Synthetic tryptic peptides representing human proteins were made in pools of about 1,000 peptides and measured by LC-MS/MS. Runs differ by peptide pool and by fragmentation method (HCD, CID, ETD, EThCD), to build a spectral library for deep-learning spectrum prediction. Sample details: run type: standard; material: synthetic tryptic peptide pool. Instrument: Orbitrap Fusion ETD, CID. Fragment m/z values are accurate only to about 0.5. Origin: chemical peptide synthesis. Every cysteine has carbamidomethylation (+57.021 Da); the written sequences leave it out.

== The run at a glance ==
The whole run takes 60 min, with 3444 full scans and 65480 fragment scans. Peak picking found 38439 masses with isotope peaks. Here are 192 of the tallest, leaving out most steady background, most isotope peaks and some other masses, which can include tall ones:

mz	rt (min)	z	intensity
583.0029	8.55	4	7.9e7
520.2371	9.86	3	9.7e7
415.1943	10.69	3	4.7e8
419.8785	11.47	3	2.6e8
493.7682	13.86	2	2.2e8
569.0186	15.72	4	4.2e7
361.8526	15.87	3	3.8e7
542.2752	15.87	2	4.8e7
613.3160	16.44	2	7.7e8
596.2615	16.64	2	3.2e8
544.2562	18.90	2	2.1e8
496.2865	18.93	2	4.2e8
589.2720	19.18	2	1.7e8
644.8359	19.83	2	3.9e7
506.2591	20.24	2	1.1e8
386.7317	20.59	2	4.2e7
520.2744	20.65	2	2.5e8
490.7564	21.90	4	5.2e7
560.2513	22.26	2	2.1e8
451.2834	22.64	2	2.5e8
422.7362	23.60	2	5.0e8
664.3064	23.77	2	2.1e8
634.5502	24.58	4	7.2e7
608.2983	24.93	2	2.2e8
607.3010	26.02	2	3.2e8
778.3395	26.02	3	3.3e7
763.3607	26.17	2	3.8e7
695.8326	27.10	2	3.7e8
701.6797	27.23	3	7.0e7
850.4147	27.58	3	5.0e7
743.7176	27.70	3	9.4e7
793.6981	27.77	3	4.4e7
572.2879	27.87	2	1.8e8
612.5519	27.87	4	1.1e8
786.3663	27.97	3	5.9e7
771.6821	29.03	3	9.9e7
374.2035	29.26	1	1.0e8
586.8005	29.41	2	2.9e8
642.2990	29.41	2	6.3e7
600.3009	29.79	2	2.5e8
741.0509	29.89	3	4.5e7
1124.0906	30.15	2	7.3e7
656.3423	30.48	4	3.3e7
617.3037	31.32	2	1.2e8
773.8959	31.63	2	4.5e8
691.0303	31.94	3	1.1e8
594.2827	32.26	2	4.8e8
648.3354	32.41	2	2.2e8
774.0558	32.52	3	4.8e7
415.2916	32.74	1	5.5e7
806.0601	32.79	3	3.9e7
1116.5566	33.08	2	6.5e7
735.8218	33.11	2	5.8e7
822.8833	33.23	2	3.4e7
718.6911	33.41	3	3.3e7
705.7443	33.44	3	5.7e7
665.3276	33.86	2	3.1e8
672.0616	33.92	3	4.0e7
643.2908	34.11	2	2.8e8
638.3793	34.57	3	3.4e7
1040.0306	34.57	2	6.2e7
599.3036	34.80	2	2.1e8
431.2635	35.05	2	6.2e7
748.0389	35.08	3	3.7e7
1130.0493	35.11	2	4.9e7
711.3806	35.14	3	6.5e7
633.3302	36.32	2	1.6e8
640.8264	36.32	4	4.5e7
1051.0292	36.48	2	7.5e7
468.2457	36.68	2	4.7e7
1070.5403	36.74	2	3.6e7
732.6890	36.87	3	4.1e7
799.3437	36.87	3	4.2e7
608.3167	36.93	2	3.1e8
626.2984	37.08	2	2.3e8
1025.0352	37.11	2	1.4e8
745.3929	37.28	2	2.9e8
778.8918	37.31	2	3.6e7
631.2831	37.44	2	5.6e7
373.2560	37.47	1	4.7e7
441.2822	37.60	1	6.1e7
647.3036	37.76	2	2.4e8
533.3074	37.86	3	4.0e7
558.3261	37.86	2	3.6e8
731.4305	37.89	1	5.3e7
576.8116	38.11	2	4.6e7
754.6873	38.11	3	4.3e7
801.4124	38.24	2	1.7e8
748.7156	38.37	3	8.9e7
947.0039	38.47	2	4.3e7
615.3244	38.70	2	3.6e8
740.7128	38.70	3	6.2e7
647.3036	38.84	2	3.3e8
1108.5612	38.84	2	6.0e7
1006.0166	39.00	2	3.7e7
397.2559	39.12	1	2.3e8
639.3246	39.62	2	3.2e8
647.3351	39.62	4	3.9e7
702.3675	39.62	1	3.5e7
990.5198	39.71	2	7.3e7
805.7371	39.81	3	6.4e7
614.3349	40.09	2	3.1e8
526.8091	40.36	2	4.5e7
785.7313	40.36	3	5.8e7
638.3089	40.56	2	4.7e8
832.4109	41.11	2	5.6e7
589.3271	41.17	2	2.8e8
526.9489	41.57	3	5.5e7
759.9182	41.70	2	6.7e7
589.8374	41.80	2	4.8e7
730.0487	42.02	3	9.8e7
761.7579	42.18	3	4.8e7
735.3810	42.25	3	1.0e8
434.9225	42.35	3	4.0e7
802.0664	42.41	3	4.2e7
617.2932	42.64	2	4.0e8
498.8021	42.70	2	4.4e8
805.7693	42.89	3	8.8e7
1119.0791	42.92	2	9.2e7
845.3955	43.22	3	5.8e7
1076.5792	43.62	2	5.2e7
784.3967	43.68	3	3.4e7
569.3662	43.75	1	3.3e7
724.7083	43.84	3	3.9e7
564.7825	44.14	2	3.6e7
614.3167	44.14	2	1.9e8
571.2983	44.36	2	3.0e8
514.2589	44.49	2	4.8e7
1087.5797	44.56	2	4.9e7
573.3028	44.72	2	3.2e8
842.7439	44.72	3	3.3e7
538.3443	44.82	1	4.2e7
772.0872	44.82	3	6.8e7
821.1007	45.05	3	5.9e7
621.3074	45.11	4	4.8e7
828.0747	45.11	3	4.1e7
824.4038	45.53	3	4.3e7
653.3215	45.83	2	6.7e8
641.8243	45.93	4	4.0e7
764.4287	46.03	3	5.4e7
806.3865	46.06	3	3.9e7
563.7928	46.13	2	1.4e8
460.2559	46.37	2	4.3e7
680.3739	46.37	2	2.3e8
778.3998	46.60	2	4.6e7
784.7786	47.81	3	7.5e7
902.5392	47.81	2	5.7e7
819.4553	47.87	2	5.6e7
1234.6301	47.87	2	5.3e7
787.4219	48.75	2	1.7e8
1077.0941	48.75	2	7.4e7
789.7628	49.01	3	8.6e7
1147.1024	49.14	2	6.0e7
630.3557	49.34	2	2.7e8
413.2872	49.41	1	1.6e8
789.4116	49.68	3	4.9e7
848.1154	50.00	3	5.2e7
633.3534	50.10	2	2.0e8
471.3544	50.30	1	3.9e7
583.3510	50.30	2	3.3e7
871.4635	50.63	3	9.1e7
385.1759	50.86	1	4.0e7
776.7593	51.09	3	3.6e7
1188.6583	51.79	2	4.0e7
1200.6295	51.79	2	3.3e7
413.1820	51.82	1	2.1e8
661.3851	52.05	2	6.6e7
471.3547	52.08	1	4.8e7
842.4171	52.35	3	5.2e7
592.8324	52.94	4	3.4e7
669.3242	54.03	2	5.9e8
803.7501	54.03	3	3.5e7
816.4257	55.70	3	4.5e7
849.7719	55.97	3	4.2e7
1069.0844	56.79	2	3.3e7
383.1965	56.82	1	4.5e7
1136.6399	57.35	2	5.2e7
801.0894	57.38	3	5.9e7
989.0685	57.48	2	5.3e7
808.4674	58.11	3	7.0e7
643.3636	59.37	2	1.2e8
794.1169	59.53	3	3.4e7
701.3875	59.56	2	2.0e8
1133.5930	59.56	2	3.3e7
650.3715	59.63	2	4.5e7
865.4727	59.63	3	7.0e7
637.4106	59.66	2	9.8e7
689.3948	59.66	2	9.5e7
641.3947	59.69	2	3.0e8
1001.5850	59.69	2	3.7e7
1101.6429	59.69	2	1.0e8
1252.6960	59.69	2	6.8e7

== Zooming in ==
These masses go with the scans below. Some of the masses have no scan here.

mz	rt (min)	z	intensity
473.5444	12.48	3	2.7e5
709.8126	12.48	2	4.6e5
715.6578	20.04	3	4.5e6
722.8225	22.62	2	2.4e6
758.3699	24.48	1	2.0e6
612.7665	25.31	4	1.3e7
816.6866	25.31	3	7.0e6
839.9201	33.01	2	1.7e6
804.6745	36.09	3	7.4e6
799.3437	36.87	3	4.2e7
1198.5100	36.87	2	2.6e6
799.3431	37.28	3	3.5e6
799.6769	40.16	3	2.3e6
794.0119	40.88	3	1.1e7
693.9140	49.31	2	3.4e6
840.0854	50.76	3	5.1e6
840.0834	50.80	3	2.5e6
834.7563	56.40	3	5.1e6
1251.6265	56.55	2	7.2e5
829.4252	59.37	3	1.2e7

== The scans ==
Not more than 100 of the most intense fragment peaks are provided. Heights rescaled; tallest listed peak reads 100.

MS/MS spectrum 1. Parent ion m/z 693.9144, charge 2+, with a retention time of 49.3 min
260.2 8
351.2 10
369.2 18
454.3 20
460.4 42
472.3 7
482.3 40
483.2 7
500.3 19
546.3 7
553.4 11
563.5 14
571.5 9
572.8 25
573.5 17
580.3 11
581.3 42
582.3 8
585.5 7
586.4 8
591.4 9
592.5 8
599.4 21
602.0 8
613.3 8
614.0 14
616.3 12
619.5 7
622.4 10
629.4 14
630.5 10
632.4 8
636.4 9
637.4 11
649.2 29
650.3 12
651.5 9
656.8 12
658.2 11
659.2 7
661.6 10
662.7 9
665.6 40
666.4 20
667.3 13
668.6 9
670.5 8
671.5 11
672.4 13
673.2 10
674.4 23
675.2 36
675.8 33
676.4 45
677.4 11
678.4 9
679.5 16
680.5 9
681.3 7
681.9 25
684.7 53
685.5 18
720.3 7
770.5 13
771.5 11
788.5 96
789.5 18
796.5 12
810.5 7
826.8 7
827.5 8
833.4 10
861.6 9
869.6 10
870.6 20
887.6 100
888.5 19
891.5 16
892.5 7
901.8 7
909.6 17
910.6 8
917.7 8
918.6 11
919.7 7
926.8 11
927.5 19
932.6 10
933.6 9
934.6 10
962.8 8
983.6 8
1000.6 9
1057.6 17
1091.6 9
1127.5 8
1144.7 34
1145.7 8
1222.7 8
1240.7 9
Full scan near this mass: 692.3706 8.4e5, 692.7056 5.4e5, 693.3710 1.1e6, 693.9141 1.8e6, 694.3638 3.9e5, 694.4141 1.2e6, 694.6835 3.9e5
Peptide call: ELSGLVNTISILK
Chance of being right: 99%
Other possibilities: -
Identified fragments: y2 (260.2) | b4-H2O (369.2) | y4 (460.4) | a5 (472.3) | b5-H2O (482.3) | b5 (500.3) | y11^2 (572.8) | y5 (573.5) | b6-H2O (581.3) | b6-H2O+i (582.3) | b6 (599.4) | y12^2 (629.4) | y6 (674.4) | prec-H2O^2 (684.7) | y7-H2O (770.5) | y7 (788.5) | y7+i (789.5) | b8-H2O (796.5) | y8-NH3 (870.6) | y8 (887.6) | y8+i (888.5) | b9-H2O (909.6) | b9 (927.5) | y9 (1000.6) | y10 (1057.6) | b11 (1127.5) | y11 (1144.7) | y11+i (1145.7) | b12-H2O (1222.7) | b12 (1240.7)

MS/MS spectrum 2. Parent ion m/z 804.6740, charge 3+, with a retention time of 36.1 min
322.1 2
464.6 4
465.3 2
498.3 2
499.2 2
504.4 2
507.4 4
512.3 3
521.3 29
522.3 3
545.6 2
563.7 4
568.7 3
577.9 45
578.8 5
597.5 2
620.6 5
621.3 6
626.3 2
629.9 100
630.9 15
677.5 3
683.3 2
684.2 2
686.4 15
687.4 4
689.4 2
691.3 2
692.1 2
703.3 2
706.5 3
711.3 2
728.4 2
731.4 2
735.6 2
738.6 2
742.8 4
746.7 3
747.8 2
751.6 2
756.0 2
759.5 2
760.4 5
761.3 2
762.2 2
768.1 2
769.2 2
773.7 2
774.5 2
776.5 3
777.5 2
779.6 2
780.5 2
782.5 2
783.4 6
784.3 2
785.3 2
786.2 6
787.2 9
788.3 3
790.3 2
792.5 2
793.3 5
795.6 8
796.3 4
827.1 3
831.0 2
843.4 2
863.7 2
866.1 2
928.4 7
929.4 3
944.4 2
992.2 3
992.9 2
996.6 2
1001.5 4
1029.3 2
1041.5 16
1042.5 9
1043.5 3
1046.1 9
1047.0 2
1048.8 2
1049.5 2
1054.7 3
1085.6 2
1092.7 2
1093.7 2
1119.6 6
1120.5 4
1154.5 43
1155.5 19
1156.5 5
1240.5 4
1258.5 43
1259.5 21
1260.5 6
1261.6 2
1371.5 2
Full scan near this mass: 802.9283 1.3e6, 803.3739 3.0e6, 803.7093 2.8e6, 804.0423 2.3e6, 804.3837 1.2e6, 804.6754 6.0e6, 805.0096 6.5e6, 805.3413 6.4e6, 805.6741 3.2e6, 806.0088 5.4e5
Peptide call: M[Oxidation]DSHSGEPALLPCGTCDM[Oxidation]VFR
Chance of being right: 99%
Other possibilities: -
Identified fragments: b9^2 (464.6) | b10^2 (521.3) | b11^2 (577.9) | b12^2 (626.3) | y10^2 (629.9) | y5 (683.3) | y11^2 (686.4) | b13^2 (706.5) | y12^2 (742.8) | b7 (760.4) | b7+i (761.3) | y14^2 (827.1) | b9 (928.4) | b9+i (929.4) | y8 (1001.5) | b10 (1041.5) | b10+i (1042.5) | b19^2 (1046.1) | b20^2 (1119.6) | b11 (1154.5) | b11+i (1155.5) | y10-H2O (1240.5) | y10 (1258.5) | y10+i (1259.5)

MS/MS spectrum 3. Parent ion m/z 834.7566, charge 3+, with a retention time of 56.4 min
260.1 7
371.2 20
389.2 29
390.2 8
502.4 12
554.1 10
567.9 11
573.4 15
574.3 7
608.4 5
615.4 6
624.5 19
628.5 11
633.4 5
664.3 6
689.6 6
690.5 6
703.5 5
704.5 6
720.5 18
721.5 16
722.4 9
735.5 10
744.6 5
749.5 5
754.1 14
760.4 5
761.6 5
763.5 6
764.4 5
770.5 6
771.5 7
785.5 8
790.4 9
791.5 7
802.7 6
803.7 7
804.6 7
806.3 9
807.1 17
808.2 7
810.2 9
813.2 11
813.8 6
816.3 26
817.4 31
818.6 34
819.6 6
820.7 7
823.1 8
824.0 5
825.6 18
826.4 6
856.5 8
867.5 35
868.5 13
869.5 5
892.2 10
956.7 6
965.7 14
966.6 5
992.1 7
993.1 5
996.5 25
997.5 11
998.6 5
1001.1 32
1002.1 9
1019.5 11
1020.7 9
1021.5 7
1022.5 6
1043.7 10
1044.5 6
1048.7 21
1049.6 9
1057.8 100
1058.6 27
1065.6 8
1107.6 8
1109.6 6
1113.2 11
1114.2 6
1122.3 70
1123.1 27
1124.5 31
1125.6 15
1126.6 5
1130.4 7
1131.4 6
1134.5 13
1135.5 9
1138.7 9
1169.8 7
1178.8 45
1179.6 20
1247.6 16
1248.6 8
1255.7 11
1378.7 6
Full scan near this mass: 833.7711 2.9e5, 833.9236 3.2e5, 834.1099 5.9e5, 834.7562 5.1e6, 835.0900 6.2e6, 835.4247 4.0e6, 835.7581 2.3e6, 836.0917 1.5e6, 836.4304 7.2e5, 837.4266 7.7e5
Peptide call: ILEEKTAAYDIMQEFM[Oxidation]ALELK
Chance of being right: 99%
Other possibilities: -
Identified fragments: y2 (260.1) | y3-H2O (371.2) | y3 (389.2) | y3+i (390.2) | y4 (502.4) | b10^2 (567.9) | y5 (573.4) | y5+i (574.3) | b11^2 (624.5) | y10^2 (628.5) | y6 (720.5) | b13^2 (754.1) | b7 (785.5) | b14^2 (818.6) | b8 (856.5) | y7 (867.5) | y7+i (868.5) | b15^2 (892.2) | b16^2 (965.7) | y8 (996.5) | y8+i (997.5) | b17^2 (1001.1) | b9 (1019.5) | b18-H2O^2 (1048.7) | b18^2 (1057.8) | b19-H2O^2 (1113.2) | b19^2 (1122.3) | y9 (1124.5) | y9+i (1125.6) | b10 (1134.5) | b10+i (1135.5) | y19^2 (1138.7) | b20^2 (1178.8) | b11 (1247.6) | b11+i (1248.6) | y10 (1255.7) | b12 (1378.7)

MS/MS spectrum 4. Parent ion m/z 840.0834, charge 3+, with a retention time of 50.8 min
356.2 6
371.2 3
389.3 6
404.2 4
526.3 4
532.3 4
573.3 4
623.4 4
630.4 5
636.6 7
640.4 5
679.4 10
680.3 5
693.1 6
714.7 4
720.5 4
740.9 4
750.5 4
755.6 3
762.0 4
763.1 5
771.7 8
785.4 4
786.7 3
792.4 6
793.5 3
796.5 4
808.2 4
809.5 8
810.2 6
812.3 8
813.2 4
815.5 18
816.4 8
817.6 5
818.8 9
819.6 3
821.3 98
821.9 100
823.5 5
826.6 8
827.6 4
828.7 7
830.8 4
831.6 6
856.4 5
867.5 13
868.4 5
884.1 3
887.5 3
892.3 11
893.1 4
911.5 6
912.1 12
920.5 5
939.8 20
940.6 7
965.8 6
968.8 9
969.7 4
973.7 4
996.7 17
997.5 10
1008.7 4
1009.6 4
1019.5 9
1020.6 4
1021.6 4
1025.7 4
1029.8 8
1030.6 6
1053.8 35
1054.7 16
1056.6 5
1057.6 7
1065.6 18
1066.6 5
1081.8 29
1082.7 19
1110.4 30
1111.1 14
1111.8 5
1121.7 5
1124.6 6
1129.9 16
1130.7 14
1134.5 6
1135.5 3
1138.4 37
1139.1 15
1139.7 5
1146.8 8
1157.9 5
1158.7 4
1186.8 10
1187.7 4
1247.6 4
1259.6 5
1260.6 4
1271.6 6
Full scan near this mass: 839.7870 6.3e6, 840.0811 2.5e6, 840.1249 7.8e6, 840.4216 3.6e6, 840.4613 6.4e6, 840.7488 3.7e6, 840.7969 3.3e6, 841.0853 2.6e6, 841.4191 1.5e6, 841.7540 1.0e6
Compared with scan 3, the neutral mass is about 15.98 Da heavier. The peaks in common include that scan's b10, b11, y3, y5, y6, y7, y8 and y9. Shifted by that mass, divided by the ion's charge: that scan's b14^2 to 826.6, b18^2 to 1065.6, b19^2 to 1129.9, b20^2 to 1186.8, y10 to 1271.6.
Peptide call: ILEEKTAAYDIM[Oxidation]QEFM[Oxidation]ALELK
Chance of being right: 90%
Other possibilities: -
Identified fragments: b3 (356.2) | y3 (389.3) | y5 (573.3) | y6 (720.5) | b7 (785.4) | b14^2 (826.6) | b8 (856.4) | y7 (867.5) | y7+i (868.4) | y8 (996.7) | y8+i (997.5) | b9 (1019.5) | b9+i (1020.6) | b18^2 (1065.6) | y9 (1124.6) | b19^2 (1129.9) | b10 (1134.5) | b10+i (1135.5) | b20^2 (1186.8) | b11 (1247.6) | y10 (1271.6)

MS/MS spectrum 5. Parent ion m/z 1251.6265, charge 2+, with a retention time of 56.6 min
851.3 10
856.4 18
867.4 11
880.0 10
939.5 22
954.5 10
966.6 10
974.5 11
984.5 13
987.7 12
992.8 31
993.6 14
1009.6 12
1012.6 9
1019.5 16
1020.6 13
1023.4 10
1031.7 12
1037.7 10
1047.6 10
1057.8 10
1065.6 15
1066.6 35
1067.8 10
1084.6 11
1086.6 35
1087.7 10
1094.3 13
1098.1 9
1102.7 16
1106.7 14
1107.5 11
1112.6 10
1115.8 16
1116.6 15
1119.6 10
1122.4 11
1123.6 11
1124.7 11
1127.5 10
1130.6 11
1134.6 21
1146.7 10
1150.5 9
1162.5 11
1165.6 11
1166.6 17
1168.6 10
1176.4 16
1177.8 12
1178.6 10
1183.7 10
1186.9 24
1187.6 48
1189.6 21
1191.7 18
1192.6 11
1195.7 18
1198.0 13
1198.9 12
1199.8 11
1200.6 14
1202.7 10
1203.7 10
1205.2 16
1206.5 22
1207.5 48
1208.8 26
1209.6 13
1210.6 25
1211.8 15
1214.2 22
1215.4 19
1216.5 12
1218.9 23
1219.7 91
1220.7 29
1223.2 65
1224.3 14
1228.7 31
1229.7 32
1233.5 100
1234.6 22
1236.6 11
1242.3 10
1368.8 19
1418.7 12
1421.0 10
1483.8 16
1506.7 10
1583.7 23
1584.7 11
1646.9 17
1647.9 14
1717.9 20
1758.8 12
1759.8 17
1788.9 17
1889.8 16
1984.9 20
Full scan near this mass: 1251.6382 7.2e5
The same neutral mass as scan 3, in a different charge state and at about the same time. The peaks in common include that scan's b8, b9, b10 and y7.
Peptide call: ILEEKTAAYDIMQEFM[Oxidation]ALELK
Chance of being right: 98%
Other possibilities: -
Identified fragments: b8 (856.4) | y7 (867.4) | b9 (1019.5) | b9+i (1020.6) | b10-H2O (1116.6) | b10 (1134.6) | b11-H2O (1229.7) | y11 (1368.8) | y12 (1483.8) | b13 (1506.7) | y13 (1646.9) | y13+i (1647.9) | y14 (1717.9) | y15 (1788.9) | y16 (1889.8)

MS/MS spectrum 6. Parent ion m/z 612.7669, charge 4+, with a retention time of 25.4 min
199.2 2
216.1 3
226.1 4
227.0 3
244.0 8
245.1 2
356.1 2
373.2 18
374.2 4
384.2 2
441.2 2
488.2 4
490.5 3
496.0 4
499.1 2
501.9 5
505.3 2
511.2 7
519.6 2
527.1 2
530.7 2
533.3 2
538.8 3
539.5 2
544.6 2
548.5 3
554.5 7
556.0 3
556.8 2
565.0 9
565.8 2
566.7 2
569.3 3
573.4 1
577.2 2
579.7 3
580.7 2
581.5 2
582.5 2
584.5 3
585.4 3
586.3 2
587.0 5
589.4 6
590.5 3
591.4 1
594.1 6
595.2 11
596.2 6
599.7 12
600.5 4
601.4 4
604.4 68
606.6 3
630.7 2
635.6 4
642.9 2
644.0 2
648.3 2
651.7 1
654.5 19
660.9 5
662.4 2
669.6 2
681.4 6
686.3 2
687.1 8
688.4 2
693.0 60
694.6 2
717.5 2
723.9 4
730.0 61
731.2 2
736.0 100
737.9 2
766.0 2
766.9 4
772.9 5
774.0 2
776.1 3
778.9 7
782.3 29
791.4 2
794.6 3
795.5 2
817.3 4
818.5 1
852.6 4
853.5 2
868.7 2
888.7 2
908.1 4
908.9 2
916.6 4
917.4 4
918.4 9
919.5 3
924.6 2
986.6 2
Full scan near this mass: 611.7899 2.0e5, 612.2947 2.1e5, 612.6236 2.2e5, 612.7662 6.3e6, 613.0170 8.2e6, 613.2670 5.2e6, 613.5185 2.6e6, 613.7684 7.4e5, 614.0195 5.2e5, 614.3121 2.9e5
Peptide call: NEEDGGADEHEHPLTSELDPEK
Chance of being right: 99%
Other possibilities: -
Identified fragments: a2 (216.1) | b2-H2O (226.1) | b2 (244.0) | y3 (373.2) | y3+i (374.2) | y10^2 (565.0) | y18^3 or b18^3 (654.5) | y19^3 or b19^3 (693.0) | y20^3 (736.0) | y7 (817.3) | y7+i (818.5) | y8 (918.4) | y8+i (919.5)

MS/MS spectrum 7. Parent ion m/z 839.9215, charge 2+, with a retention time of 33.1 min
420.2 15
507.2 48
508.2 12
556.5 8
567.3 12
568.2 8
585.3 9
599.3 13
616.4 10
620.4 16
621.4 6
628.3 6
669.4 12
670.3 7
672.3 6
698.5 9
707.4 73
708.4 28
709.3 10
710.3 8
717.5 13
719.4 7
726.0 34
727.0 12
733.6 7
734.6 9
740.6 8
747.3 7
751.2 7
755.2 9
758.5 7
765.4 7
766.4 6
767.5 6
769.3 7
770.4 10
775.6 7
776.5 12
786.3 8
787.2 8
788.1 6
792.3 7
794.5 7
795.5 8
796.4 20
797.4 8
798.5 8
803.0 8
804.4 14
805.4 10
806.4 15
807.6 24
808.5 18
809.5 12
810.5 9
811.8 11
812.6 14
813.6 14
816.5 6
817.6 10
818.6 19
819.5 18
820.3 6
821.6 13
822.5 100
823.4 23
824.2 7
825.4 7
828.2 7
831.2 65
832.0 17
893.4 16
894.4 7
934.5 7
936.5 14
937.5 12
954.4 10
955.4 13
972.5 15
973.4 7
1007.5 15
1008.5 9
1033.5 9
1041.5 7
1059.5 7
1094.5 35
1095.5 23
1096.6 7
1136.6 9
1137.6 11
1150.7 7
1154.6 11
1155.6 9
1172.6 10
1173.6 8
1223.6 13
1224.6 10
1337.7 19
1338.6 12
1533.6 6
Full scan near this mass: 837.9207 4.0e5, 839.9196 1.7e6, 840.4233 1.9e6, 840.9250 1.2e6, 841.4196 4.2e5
Peptide call: EVINESNSVSLSCIK
Chance of being right: 99%
Other possibilities: -
Identified fragments: y3 (420.2) | y4 (507.2) | y4+i (508.2) | b5-H2O (567.3) | b5 (585.3) | y5 (620.4) | y5+i (621.4) | y12^2 (669.4) | b6 (672.3) | y6 (707.4) | y6+i (708.4) | y13^2 (726.0) | a7 (758.5) | b7-NH3 (769.3) | y14^2 (775.6) | b7 (786.3) | y7 (806.4) | prec-H2O^2 (831.2) | y8 (893.4) | y8+i (894.4) | b9-H2O (954.4) | b9-NH3 (955.4) | b9 (972.5) | b9+i (973.4) | y9 (1007.5) | y9+i (1008.5) | b10-H2O (1041.5) | b10 (1059.5) | y10 (1094.5) | y10+i (1095.5) | b11-H2O (1154.6) | b11 (1172.6) | b11+i (1173.6) | y11 (1223.6) | y11+i (1224.6) | y12 (1337.7) | y12+i (1338.6)

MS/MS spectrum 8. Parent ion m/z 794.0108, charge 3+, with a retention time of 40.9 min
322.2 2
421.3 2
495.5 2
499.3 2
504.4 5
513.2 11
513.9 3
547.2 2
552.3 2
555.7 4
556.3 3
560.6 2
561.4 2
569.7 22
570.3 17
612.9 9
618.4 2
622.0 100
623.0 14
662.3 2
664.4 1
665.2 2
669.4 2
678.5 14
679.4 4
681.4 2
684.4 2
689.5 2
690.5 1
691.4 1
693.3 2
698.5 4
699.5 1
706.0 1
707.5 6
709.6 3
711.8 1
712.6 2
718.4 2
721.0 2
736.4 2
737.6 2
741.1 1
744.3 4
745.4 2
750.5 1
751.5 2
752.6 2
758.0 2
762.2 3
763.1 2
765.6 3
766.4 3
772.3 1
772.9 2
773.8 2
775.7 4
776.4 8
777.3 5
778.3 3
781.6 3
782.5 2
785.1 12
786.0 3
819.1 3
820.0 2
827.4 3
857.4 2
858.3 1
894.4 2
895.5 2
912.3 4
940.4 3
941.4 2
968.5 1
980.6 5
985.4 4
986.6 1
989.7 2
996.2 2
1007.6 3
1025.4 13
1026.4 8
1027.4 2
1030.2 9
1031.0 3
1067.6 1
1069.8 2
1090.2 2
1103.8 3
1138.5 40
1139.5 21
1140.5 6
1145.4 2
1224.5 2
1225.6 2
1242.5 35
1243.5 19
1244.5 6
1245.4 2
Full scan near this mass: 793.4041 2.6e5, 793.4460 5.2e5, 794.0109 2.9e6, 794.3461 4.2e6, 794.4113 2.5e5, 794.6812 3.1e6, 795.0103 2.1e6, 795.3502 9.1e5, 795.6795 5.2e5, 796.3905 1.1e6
Peptide call: MDSHSGEPALLPCGTCDMVFR
Chance of being right: 99%
Other possibilities: -
Identified fragments: b10^2 (513.2) | b11^2 (569.7) | y10-H2O^2 (612.9) | y10^2 (622.0) | y11^2 (678.5) | b7 (744.3) | b7+i (745.4) | y14^2 (819.1) | y6 (827.4) | b16^2 (857.4) | b9 (912.3) | y8 (985.4) | y8+i (986.6) | b10 (1025.4) | b10+i (1026.4) | b19^2 (1030.2) | b11 (1138.5) | b11+i (1139.5) | y10-H2O (1224.5) | y10-H2O+i (1225.6) | y10 (1242.5) | y10+i (1243.5)

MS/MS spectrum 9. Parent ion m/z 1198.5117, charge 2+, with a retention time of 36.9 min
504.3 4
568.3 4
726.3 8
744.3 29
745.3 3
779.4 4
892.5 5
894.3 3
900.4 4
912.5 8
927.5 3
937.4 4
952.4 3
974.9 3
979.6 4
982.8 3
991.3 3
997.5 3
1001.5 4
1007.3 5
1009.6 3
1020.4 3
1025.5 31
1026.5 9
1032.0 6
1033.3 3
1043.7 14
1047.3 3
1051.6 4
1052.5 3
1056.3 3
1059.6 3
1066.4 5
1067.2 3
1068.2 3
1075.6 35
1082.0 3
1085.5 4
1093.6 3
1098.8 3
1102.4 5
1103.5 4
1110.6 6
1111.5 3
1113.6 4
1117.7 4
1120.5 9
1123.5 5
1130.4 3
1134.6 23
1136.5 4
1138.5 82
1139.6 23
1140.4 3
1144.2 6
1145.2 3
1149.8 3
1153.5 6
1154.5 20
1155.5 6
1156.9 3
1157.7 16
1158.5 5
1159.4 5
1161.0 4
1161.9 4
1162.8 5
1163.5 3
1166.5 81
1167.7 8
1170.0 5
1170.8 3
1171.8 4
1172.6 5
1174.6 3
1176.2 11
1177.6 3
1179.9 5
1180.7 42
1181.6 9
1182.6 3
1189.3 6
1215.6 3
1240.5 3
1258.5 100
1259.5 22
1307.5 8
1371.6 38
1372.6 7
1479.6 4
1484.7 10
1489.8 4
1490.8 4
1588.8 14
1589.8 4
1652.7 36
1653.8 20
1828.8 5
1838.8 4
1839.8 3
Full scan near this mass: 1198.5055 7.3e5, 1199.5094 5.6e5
Relative to scan 2, this peptide measures about 15.99 Da lighter. Shared peaks include scan 2's y8 and y10. Shifted by that mass: scan 2's b7 to 744.3, b9 to 912.5, b10 to 1025.5, b11 to 1138.5.
Peptide call: MDSHSGEPALLPCGTCDM[Oxidation]VFR
Chance of being right: 99%
Other possibilities: -
Identified fragments: y4 (568.3) | b7-H2O (726.3) | b7 (744.3) | b7+i (745.3) | b9-H2O (894.3) | b9 (912.5) | y8 (1001.5) | b10 (1025.5) | b10+i (1026.5) | y19^2 (1075.6) | b11-H2O (1120.5) | b11 (1138.5) | b11+i (1139.6) | y10-H2O (1240.5) | y10 (1258.5) | y10+i (1259.5) | y11 (1371.6) | y11+i (1372.6) | y12 (1484.7) | y14 (1652.7) | y14+i (1653.8) | b17 (1828.8) | y16 (1838.8) | y16+i (1839.8)

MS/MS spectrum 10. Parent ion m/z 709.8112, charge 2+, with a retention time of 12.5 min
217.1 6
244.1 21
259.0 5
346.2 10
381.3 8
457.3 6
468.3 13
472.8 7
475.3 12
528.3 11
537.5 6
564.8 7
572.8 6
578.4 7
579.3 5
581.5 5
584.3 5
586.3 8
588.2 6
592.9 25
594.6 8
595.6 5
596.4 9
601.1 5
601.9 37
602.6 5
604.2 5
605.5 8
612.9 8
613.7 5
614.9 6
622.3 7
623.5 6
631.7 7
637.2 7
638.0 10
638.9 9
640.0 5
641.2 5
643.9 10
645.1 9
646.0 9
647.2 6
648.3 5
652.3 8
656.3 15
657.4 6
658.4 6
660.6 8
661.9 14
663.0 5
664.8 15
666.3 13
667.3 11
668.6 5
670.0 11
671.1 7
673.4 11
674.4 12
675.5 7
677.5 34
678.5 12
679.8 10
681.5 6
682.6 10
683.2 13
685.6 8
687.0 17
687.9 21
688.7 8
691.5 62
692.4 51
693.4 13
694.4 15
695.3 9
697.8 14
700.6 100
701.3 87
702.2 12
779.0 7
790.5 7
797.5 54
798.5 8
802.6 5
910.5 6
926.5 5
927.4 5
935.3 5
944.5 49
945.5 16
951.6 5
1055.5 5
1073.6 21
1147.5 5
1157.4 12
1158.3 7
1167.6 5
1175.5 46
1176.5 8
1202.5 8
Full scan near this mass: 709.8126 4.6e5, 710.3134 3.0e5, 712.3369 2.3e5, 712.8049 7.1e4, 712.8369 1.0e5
Peptide call: SEEEFSNQSHPK
Chance of being right: 99%
Other possibilities: -
Identified fragments: b2 (217.1) | y2 (244.1) | b3 (346.2) | y3 (381.3) | b4-H2O (457.3) | y4 (468.3) | y8^2 (472.8) | b4 (475.3) | y5 (596.4) | y10^2 (601.9) | b5-H2O (604.2) | b5 (622.3) | y11^2 (666.3) | prec-H2O^2 (700.6) | y7 (797.5) | y7+i (798.5) | y8-H2O (926.5) | y8 (944.5) | y8+i (945.5) | y9-H2O (1055.5) | y9 (1073.6) | a10 (1147.5) | b10-H2O (1157.4) | b10 (1175.5) | b10+i (1176.5) | y10 (1202.5)

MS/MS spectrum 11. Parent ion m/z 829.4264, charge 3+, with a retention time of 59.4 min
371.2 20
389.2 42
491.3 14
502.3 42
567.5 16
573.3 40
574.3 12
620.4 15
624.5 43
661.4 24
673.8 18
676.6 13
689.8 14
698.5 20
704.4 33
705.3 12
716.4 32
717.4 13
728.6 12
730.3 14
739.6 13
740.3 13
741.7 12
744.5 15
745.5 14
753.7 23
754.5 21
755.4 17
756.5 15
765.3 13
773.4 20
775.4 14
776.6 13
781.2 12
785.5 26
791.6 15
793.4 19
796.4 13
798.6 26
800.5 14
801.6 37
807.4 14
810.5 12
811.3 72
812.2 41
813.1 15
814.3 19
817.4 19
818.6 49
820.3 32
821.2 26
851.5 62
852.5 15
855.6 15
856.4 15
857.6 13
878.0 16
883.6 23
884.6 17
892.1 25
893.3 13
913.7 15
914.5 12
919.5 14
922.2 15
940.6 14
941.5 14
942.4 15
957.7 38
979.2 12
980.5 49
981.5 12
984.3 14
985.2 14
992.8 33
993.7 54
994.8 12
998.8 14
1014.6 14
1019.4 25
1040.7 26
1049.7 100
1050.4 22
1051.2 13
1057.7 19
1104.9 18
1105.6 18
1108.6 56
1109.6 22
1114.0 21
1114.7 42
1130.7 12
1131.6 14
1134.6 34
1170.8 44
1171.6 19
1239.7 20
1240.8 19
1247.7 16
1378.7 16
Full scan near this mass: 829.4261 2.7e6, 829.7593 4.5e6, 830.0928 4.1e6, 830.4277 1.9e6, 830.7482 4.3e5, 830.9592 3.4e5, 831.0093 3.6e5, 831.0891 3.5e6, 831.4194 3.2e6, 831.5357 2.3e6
Relative to scan 5, this peptide measures about 15.98 Da lighter. Recurring here: scan 5's b8 and b10. Shifted by that mass: that scan's y7 to 851.5.
Peptide call: ILEEKTAAYDIMQEFMALELK
Chance of being right: 99%
Other possibilities: -
Identified fragments: y3-H2O (371.2) | y3 (389.2) | y4 (502.3) | y5 (573.3) | y5+i (574.3) | y10^2 (620.4) | b11^2 (624.5) | b12^2 (689.8) | y6 (704.4) | y6+i (705.3) | b7 (785.5) | b14^2 (818.6) | y7 (851.5) | y7+i (852.5) | b8 (856.4) | b15^2 (892.1) | b16^2 (957.7) | y8 (980.5) | y8+i (981.5) | b17^2 or y17-H2O^2 (992.8) | b18^2 (1049.7) | y9 (1108.6) | y9+i (1109.6) | b19^2 (1114.0) | y19^2 (1130.7) | b10 (1134.6) | b20^2 (1170.8) | y10 (1239.7) | y10+i (1240.8) | b11 (1247.7) | b12 (1378.7)

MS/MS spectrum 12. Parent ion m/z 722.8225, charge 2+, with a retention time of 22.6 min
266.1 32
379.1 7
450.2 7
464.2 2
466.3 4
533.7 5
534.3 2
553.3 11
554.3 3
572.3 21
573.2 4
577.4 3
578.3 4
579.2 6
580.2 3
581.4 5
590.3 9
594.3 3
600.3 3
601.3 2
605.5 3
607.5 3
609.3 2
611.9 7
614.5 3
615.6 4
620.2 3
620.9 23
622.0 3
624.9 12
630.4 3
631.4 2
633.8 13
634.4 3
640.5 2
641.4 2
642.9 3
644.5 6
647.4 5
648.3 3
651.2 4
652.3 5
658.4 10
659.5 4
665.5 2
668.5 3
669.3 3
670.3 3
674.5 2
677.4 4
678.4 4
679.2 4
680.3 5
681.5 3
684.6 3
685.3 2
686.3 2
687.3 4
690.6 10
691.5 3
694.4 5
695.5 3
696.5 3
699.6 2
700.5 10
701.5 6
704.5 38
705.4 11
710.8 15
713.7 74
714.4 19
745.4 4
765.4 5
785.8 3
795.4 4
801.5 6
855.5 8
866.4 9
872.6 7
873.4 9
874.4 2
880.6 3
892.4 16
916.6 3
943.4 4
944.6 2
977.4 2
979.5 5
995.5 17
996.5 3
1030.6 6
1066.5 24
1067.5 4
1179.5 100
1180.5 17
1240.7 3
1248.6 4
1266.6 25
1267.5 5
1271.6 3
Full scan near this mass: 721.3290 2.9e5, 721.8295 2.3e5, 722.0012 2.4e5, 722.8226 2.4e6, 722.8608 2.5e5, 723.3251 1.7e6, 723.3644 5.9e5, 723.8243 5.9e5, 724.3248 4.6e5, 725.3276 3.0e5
Peptide call: HLSQSPDTEALSC
Chance of being right: 99%
Other possibilities: -
Identified fragments: y2 (266.1) | y3 (379.1) | y4 (450.2) | b4 (466.3) | b5 (553.3) | b5+i (554.3) | y5 (579.2) | b11^2 (590.3) | b12^2 (633.8) | y6 (680.3) | prec-H2O^2 (713.7) | b7 (765.4) | y7 (795.4) | b8 (866.4) | y8 (892.4) | b9-H2O (977.4) | y9 (979.5) | b9 (995.5) | b9+i (996.5) | b10 (1066.5) | b10+i (1067.5) | b11 (1179.5) | b11+i (1180.5) | b12-H2O (1248.6) | b12 (1266.6) | b12+i (1267.5)

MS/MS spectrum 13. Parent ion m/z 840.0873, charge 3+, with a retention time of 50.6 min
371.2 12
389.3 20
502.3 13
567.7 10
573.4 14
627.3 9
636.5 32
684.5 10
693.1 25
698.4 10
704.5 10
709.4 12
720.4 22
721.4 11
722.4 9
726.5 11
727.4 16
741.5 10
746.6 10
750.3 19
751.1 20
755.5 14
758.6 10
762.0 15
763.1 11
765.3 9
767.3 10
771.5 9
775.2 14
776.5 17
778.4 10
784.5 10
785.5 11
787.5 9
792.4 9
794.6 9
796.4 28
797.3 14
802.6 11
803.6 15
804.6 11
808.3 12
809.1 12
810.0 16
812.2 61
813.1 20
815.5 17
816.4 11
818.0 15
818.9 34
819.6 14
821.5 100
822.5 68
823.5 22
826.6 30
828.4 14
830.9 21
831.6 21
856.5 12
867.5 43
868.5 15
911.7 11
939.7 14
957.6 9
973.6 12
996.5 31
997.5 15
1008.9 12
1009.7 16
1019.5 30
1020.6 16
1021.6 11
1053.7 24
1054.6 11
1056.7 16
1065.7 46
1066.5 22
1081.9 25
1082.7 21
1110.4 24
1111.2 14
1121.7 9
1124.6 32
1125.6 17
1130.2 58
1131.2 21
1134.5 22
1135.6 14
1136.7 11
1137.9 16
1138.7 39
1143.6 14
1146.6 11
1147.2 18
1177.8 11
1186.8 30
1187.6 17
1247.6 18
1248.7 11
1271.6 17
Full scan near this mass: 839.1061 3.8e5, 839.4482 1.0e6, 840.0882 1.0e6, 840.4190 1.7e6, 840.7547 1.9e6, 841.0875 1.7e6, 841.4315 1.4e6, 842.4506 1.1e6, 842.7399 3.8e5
Same precursor as scan 4 and at about the same time. The peaks in common include that scan's b19^2, b20^2, y3, y5, y6, y8, y9 and y10.
Peptide call: ILEEKTAAYDIM[Oxidation]QEFM[Oxidation]ALELK
Chance of being right: 99%
Other possibilities: -
Identified fragments: y3-H2O (371.2) | y3 (389.3) | y4 (502.3) | y5 (573.4) | y10^2 (636.5) | y11^2 (693.1) | y6 (720.4) | y6+i (721.4) | y12^2 (750.3) | b13^2 (762.0) | b7 (785.5) | b14^2 (826.6) | b8 (856.5) | y7 or y14^2 (867.5) | b16^2 (973.6) | y8 (996.5) | y8+i (997.5) | b9 (1019.5) | b9+i (1020.6) | b18^2 (1065.7) | y9 (1124.6) | y9+i (1125.6) | b19^2 (1130.2) | b10 (1134.5) | b10+i (1135.6) | y19^2 (1146.6) | b20^2 (1186.8) | b11 (1247.6) | b11+i (1248.7) | y10 (1271.6)

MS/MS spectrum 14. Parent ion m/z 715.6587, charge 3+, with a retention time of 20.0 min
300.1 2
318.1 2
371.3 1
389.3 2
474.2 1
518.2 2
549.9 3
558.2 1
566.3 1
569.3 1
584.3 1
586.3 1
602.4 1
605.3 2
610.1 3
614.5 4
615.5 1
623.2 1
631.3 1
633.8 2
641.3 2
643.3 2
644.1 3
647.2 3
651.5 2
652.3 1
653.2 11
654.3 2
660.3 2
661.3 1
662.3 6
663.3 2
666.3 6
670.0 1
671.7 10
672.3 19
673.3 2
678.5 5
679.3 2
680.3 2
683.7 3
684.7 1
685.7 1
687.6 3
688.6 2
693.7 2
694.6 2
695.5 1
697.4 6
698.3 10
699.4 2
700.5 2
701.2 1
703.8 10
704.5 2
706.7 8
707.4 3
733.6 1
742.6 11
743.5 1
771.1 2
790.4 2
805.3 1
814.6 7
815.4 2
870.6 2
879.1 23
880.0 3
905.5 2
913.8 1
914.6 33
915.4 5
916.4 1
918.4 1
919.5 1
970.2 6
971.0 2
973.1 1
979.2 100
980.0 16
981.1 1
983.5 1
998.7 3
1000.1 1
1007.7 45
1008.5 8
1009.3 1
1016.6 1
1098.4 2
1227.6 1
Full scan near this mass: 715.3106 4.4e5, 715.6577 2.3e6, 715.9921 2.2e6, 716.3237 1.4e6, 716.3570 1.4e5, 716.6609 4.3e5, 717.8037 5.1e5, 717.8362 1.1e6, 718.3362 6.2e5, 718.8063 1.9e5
Peptide call: LSTQHEESADEQKGSEAEGL
Chance of being right: 99%
Other possibilities: -
Identified fragments: y4 (389.3) | y5 (518.2) | b10^2 (549.9) | b11^2 (614.5) | b18^3 (653.2) | y7 (662.3) | y7+i (663.3) | b19^3 or y19-H2O^3 (672.3) | b13^2 (742.6) | b14^2 (771.1) | y8 (790.4) | b15^2 (814.6) | b16^2 (879.1) | b17^2 (914.6) | b18^2 (979.2) | b19^2 (1007.7)

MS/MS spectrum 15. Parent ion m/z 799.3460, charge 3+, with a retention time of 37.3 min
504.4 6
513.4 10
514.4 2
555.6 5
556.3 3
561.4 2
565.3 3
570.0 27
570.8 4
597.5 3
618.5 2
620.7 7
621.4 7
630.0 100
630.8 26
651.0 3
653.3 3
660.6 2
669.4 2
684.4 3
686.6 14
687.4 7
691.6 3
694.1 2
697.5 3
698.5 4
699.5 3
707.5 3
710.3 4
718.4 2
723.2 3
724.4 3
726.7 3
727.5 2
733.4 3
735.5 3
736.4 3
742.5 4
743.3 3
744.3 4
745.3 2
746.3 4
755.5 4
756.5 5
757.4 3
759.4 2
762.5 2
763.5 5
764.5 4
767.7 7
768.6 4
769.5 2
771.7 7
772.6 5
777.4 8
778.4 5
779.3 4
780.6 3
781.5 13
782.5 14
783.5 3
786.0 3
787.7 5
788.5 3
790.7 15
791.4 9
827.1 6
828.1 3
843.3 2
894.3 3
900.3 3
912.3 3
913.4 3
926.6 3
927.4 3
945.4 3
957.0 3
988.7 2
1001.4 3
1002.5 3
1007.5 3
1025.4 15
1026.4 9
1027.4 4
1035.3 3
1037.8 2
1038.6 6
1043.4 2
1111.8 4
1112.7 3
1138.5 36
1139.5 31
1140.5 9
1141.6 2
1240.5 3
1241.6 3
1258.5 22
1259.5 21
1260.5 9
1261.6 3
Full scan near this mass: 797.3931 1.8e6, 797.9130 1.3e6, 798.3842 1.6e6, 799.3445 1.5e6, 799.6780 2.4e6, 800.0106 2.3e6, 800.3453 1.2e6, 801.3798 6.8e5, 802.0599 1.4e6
Same neutral mass as scan 9, in a different charge state and at about the same time. Shared peaks include that scan's b7, b9, b10, b11, y8 and y10.
Peptide call: MDSHSGEPALLPCGTCDM[Oxidation]VFR
Chance of being right: 99%
Other possibilities: -
Identified fragments: b10^2 (513.4) | b11^2 (570.0) | y10^2 (630.0) | y11^2 (686.6) | b7 (744.3) | b7+i (745.3) | y6 (843.3) | b9 (912.3) | b9+i (913.4) | y8 (1001.4) | b10 (1025.4) | b10+i (1026.4) | b11 (1138.5) | b11+i (1139.5) | y10 (1258.5) | y10+i (1259.5)

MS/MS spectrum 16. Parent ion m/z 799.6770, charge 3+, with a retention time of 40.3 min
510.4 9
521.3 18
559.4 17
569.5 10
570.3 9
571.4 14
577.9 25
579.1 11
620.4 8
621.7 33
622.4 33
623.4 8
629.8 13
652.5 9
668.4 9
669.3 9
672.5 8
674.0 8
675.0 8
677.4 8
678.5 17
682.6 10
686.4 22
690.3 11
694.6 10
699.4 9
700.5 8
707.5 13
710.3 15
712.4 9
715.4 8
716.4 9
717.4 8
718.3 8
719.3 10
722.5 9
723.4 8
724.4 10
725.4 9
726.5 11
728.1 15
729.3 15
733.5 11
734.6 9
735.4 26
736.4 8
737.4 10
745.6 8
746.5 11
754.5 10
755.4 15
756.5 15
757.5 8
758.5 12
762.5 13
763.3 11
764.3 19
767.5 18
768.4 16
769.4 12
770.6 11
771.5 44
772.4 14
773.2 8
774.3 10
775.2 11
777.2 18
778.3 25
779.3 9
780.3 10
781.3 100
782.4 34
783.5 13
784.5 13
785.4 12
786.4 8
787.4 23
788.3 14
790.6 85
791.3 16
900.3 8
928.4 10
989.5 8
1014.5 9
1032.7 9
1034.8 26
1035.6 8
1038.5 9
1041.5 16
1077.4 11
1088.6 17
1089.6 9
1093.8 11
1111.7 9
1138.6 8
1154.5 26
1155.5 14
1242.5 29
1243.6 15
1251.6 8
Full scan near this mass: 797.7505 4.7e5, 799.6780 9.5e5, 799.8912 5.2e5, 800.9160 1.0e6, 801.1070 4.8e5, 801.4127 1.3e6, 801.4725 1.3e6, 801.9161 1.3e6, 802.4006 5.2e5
Peptide call: M[Oxidation]DSHSGEPALLPCGTCDMVFR at M+1
Chance of being right: 65%
Other possibilities: -
Identified fragments: b10^2 (521.3) | b11^2 (577.9) | y10^2 (621.7) | y11^2 (678.5) | a9 (900.3) | y7 or b9 (928.4) | b10 (1041.5) | b20^2 (1111.7) | b11 (1154.5) | b11+i (1155.5) | y10 (1242.5) | y10+i (1243.6) | b12 (1251.6)

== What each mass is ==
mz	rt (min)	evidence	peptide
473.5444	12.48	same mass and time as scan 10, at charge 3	SEEEFSNQSHPK
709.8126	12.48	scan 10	SEEEFSNQSHPK
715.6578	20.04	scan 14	LSTQHEESADEQKGSEAEGL
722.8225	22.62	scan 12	HLSQSPDTEALSC
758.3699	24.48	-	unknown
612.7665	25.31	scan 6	NEEDGGADEHEHPLTSELDPEK
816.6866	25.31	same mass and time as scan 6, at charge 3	NEEDGGADEHEHPLTSELDPEK
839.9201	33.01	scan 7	EVINESNSVSLSCIK
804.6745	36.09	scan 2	M[Oxidation]DSHSGEPALLPCGTCDM[Oxidation]VFR
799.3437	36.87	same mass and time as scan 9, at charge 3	MDSHSGEPALLPCGTCDM[Oxidation]VFR
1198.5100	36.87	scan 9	MDSHSGEPALLPCGTCDM[Oxidation]VFR
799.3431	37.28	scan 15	MDSHSGEPALLPCGTCDM[Oxidation]VFR
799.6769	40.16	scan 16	M[Oxidation]DSHSGEPALLPCGTCDMVFR at M+1 (uncertain)
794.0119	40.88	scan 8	MDSHSGEPALLPCGTCDMVFR
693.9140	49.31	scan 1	ELSGLVNTISILK
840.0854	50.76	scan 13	ILEEKTAAYDIM[Oxidation]QEFM[Oxidation]ALELK
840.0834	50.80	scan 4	ILEEKTAAYDIM[Oxidation]QEFM[Oxidation]ALELK
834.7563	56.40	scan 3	ILEEKTAAYDIMQEFM[Oxidation]ALELK
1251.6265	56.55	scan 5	ILEEKTAAYDIMQEFM[Oxidation]ALELK
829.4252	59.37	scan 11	ILEEKTAAYDIMQEFMALELK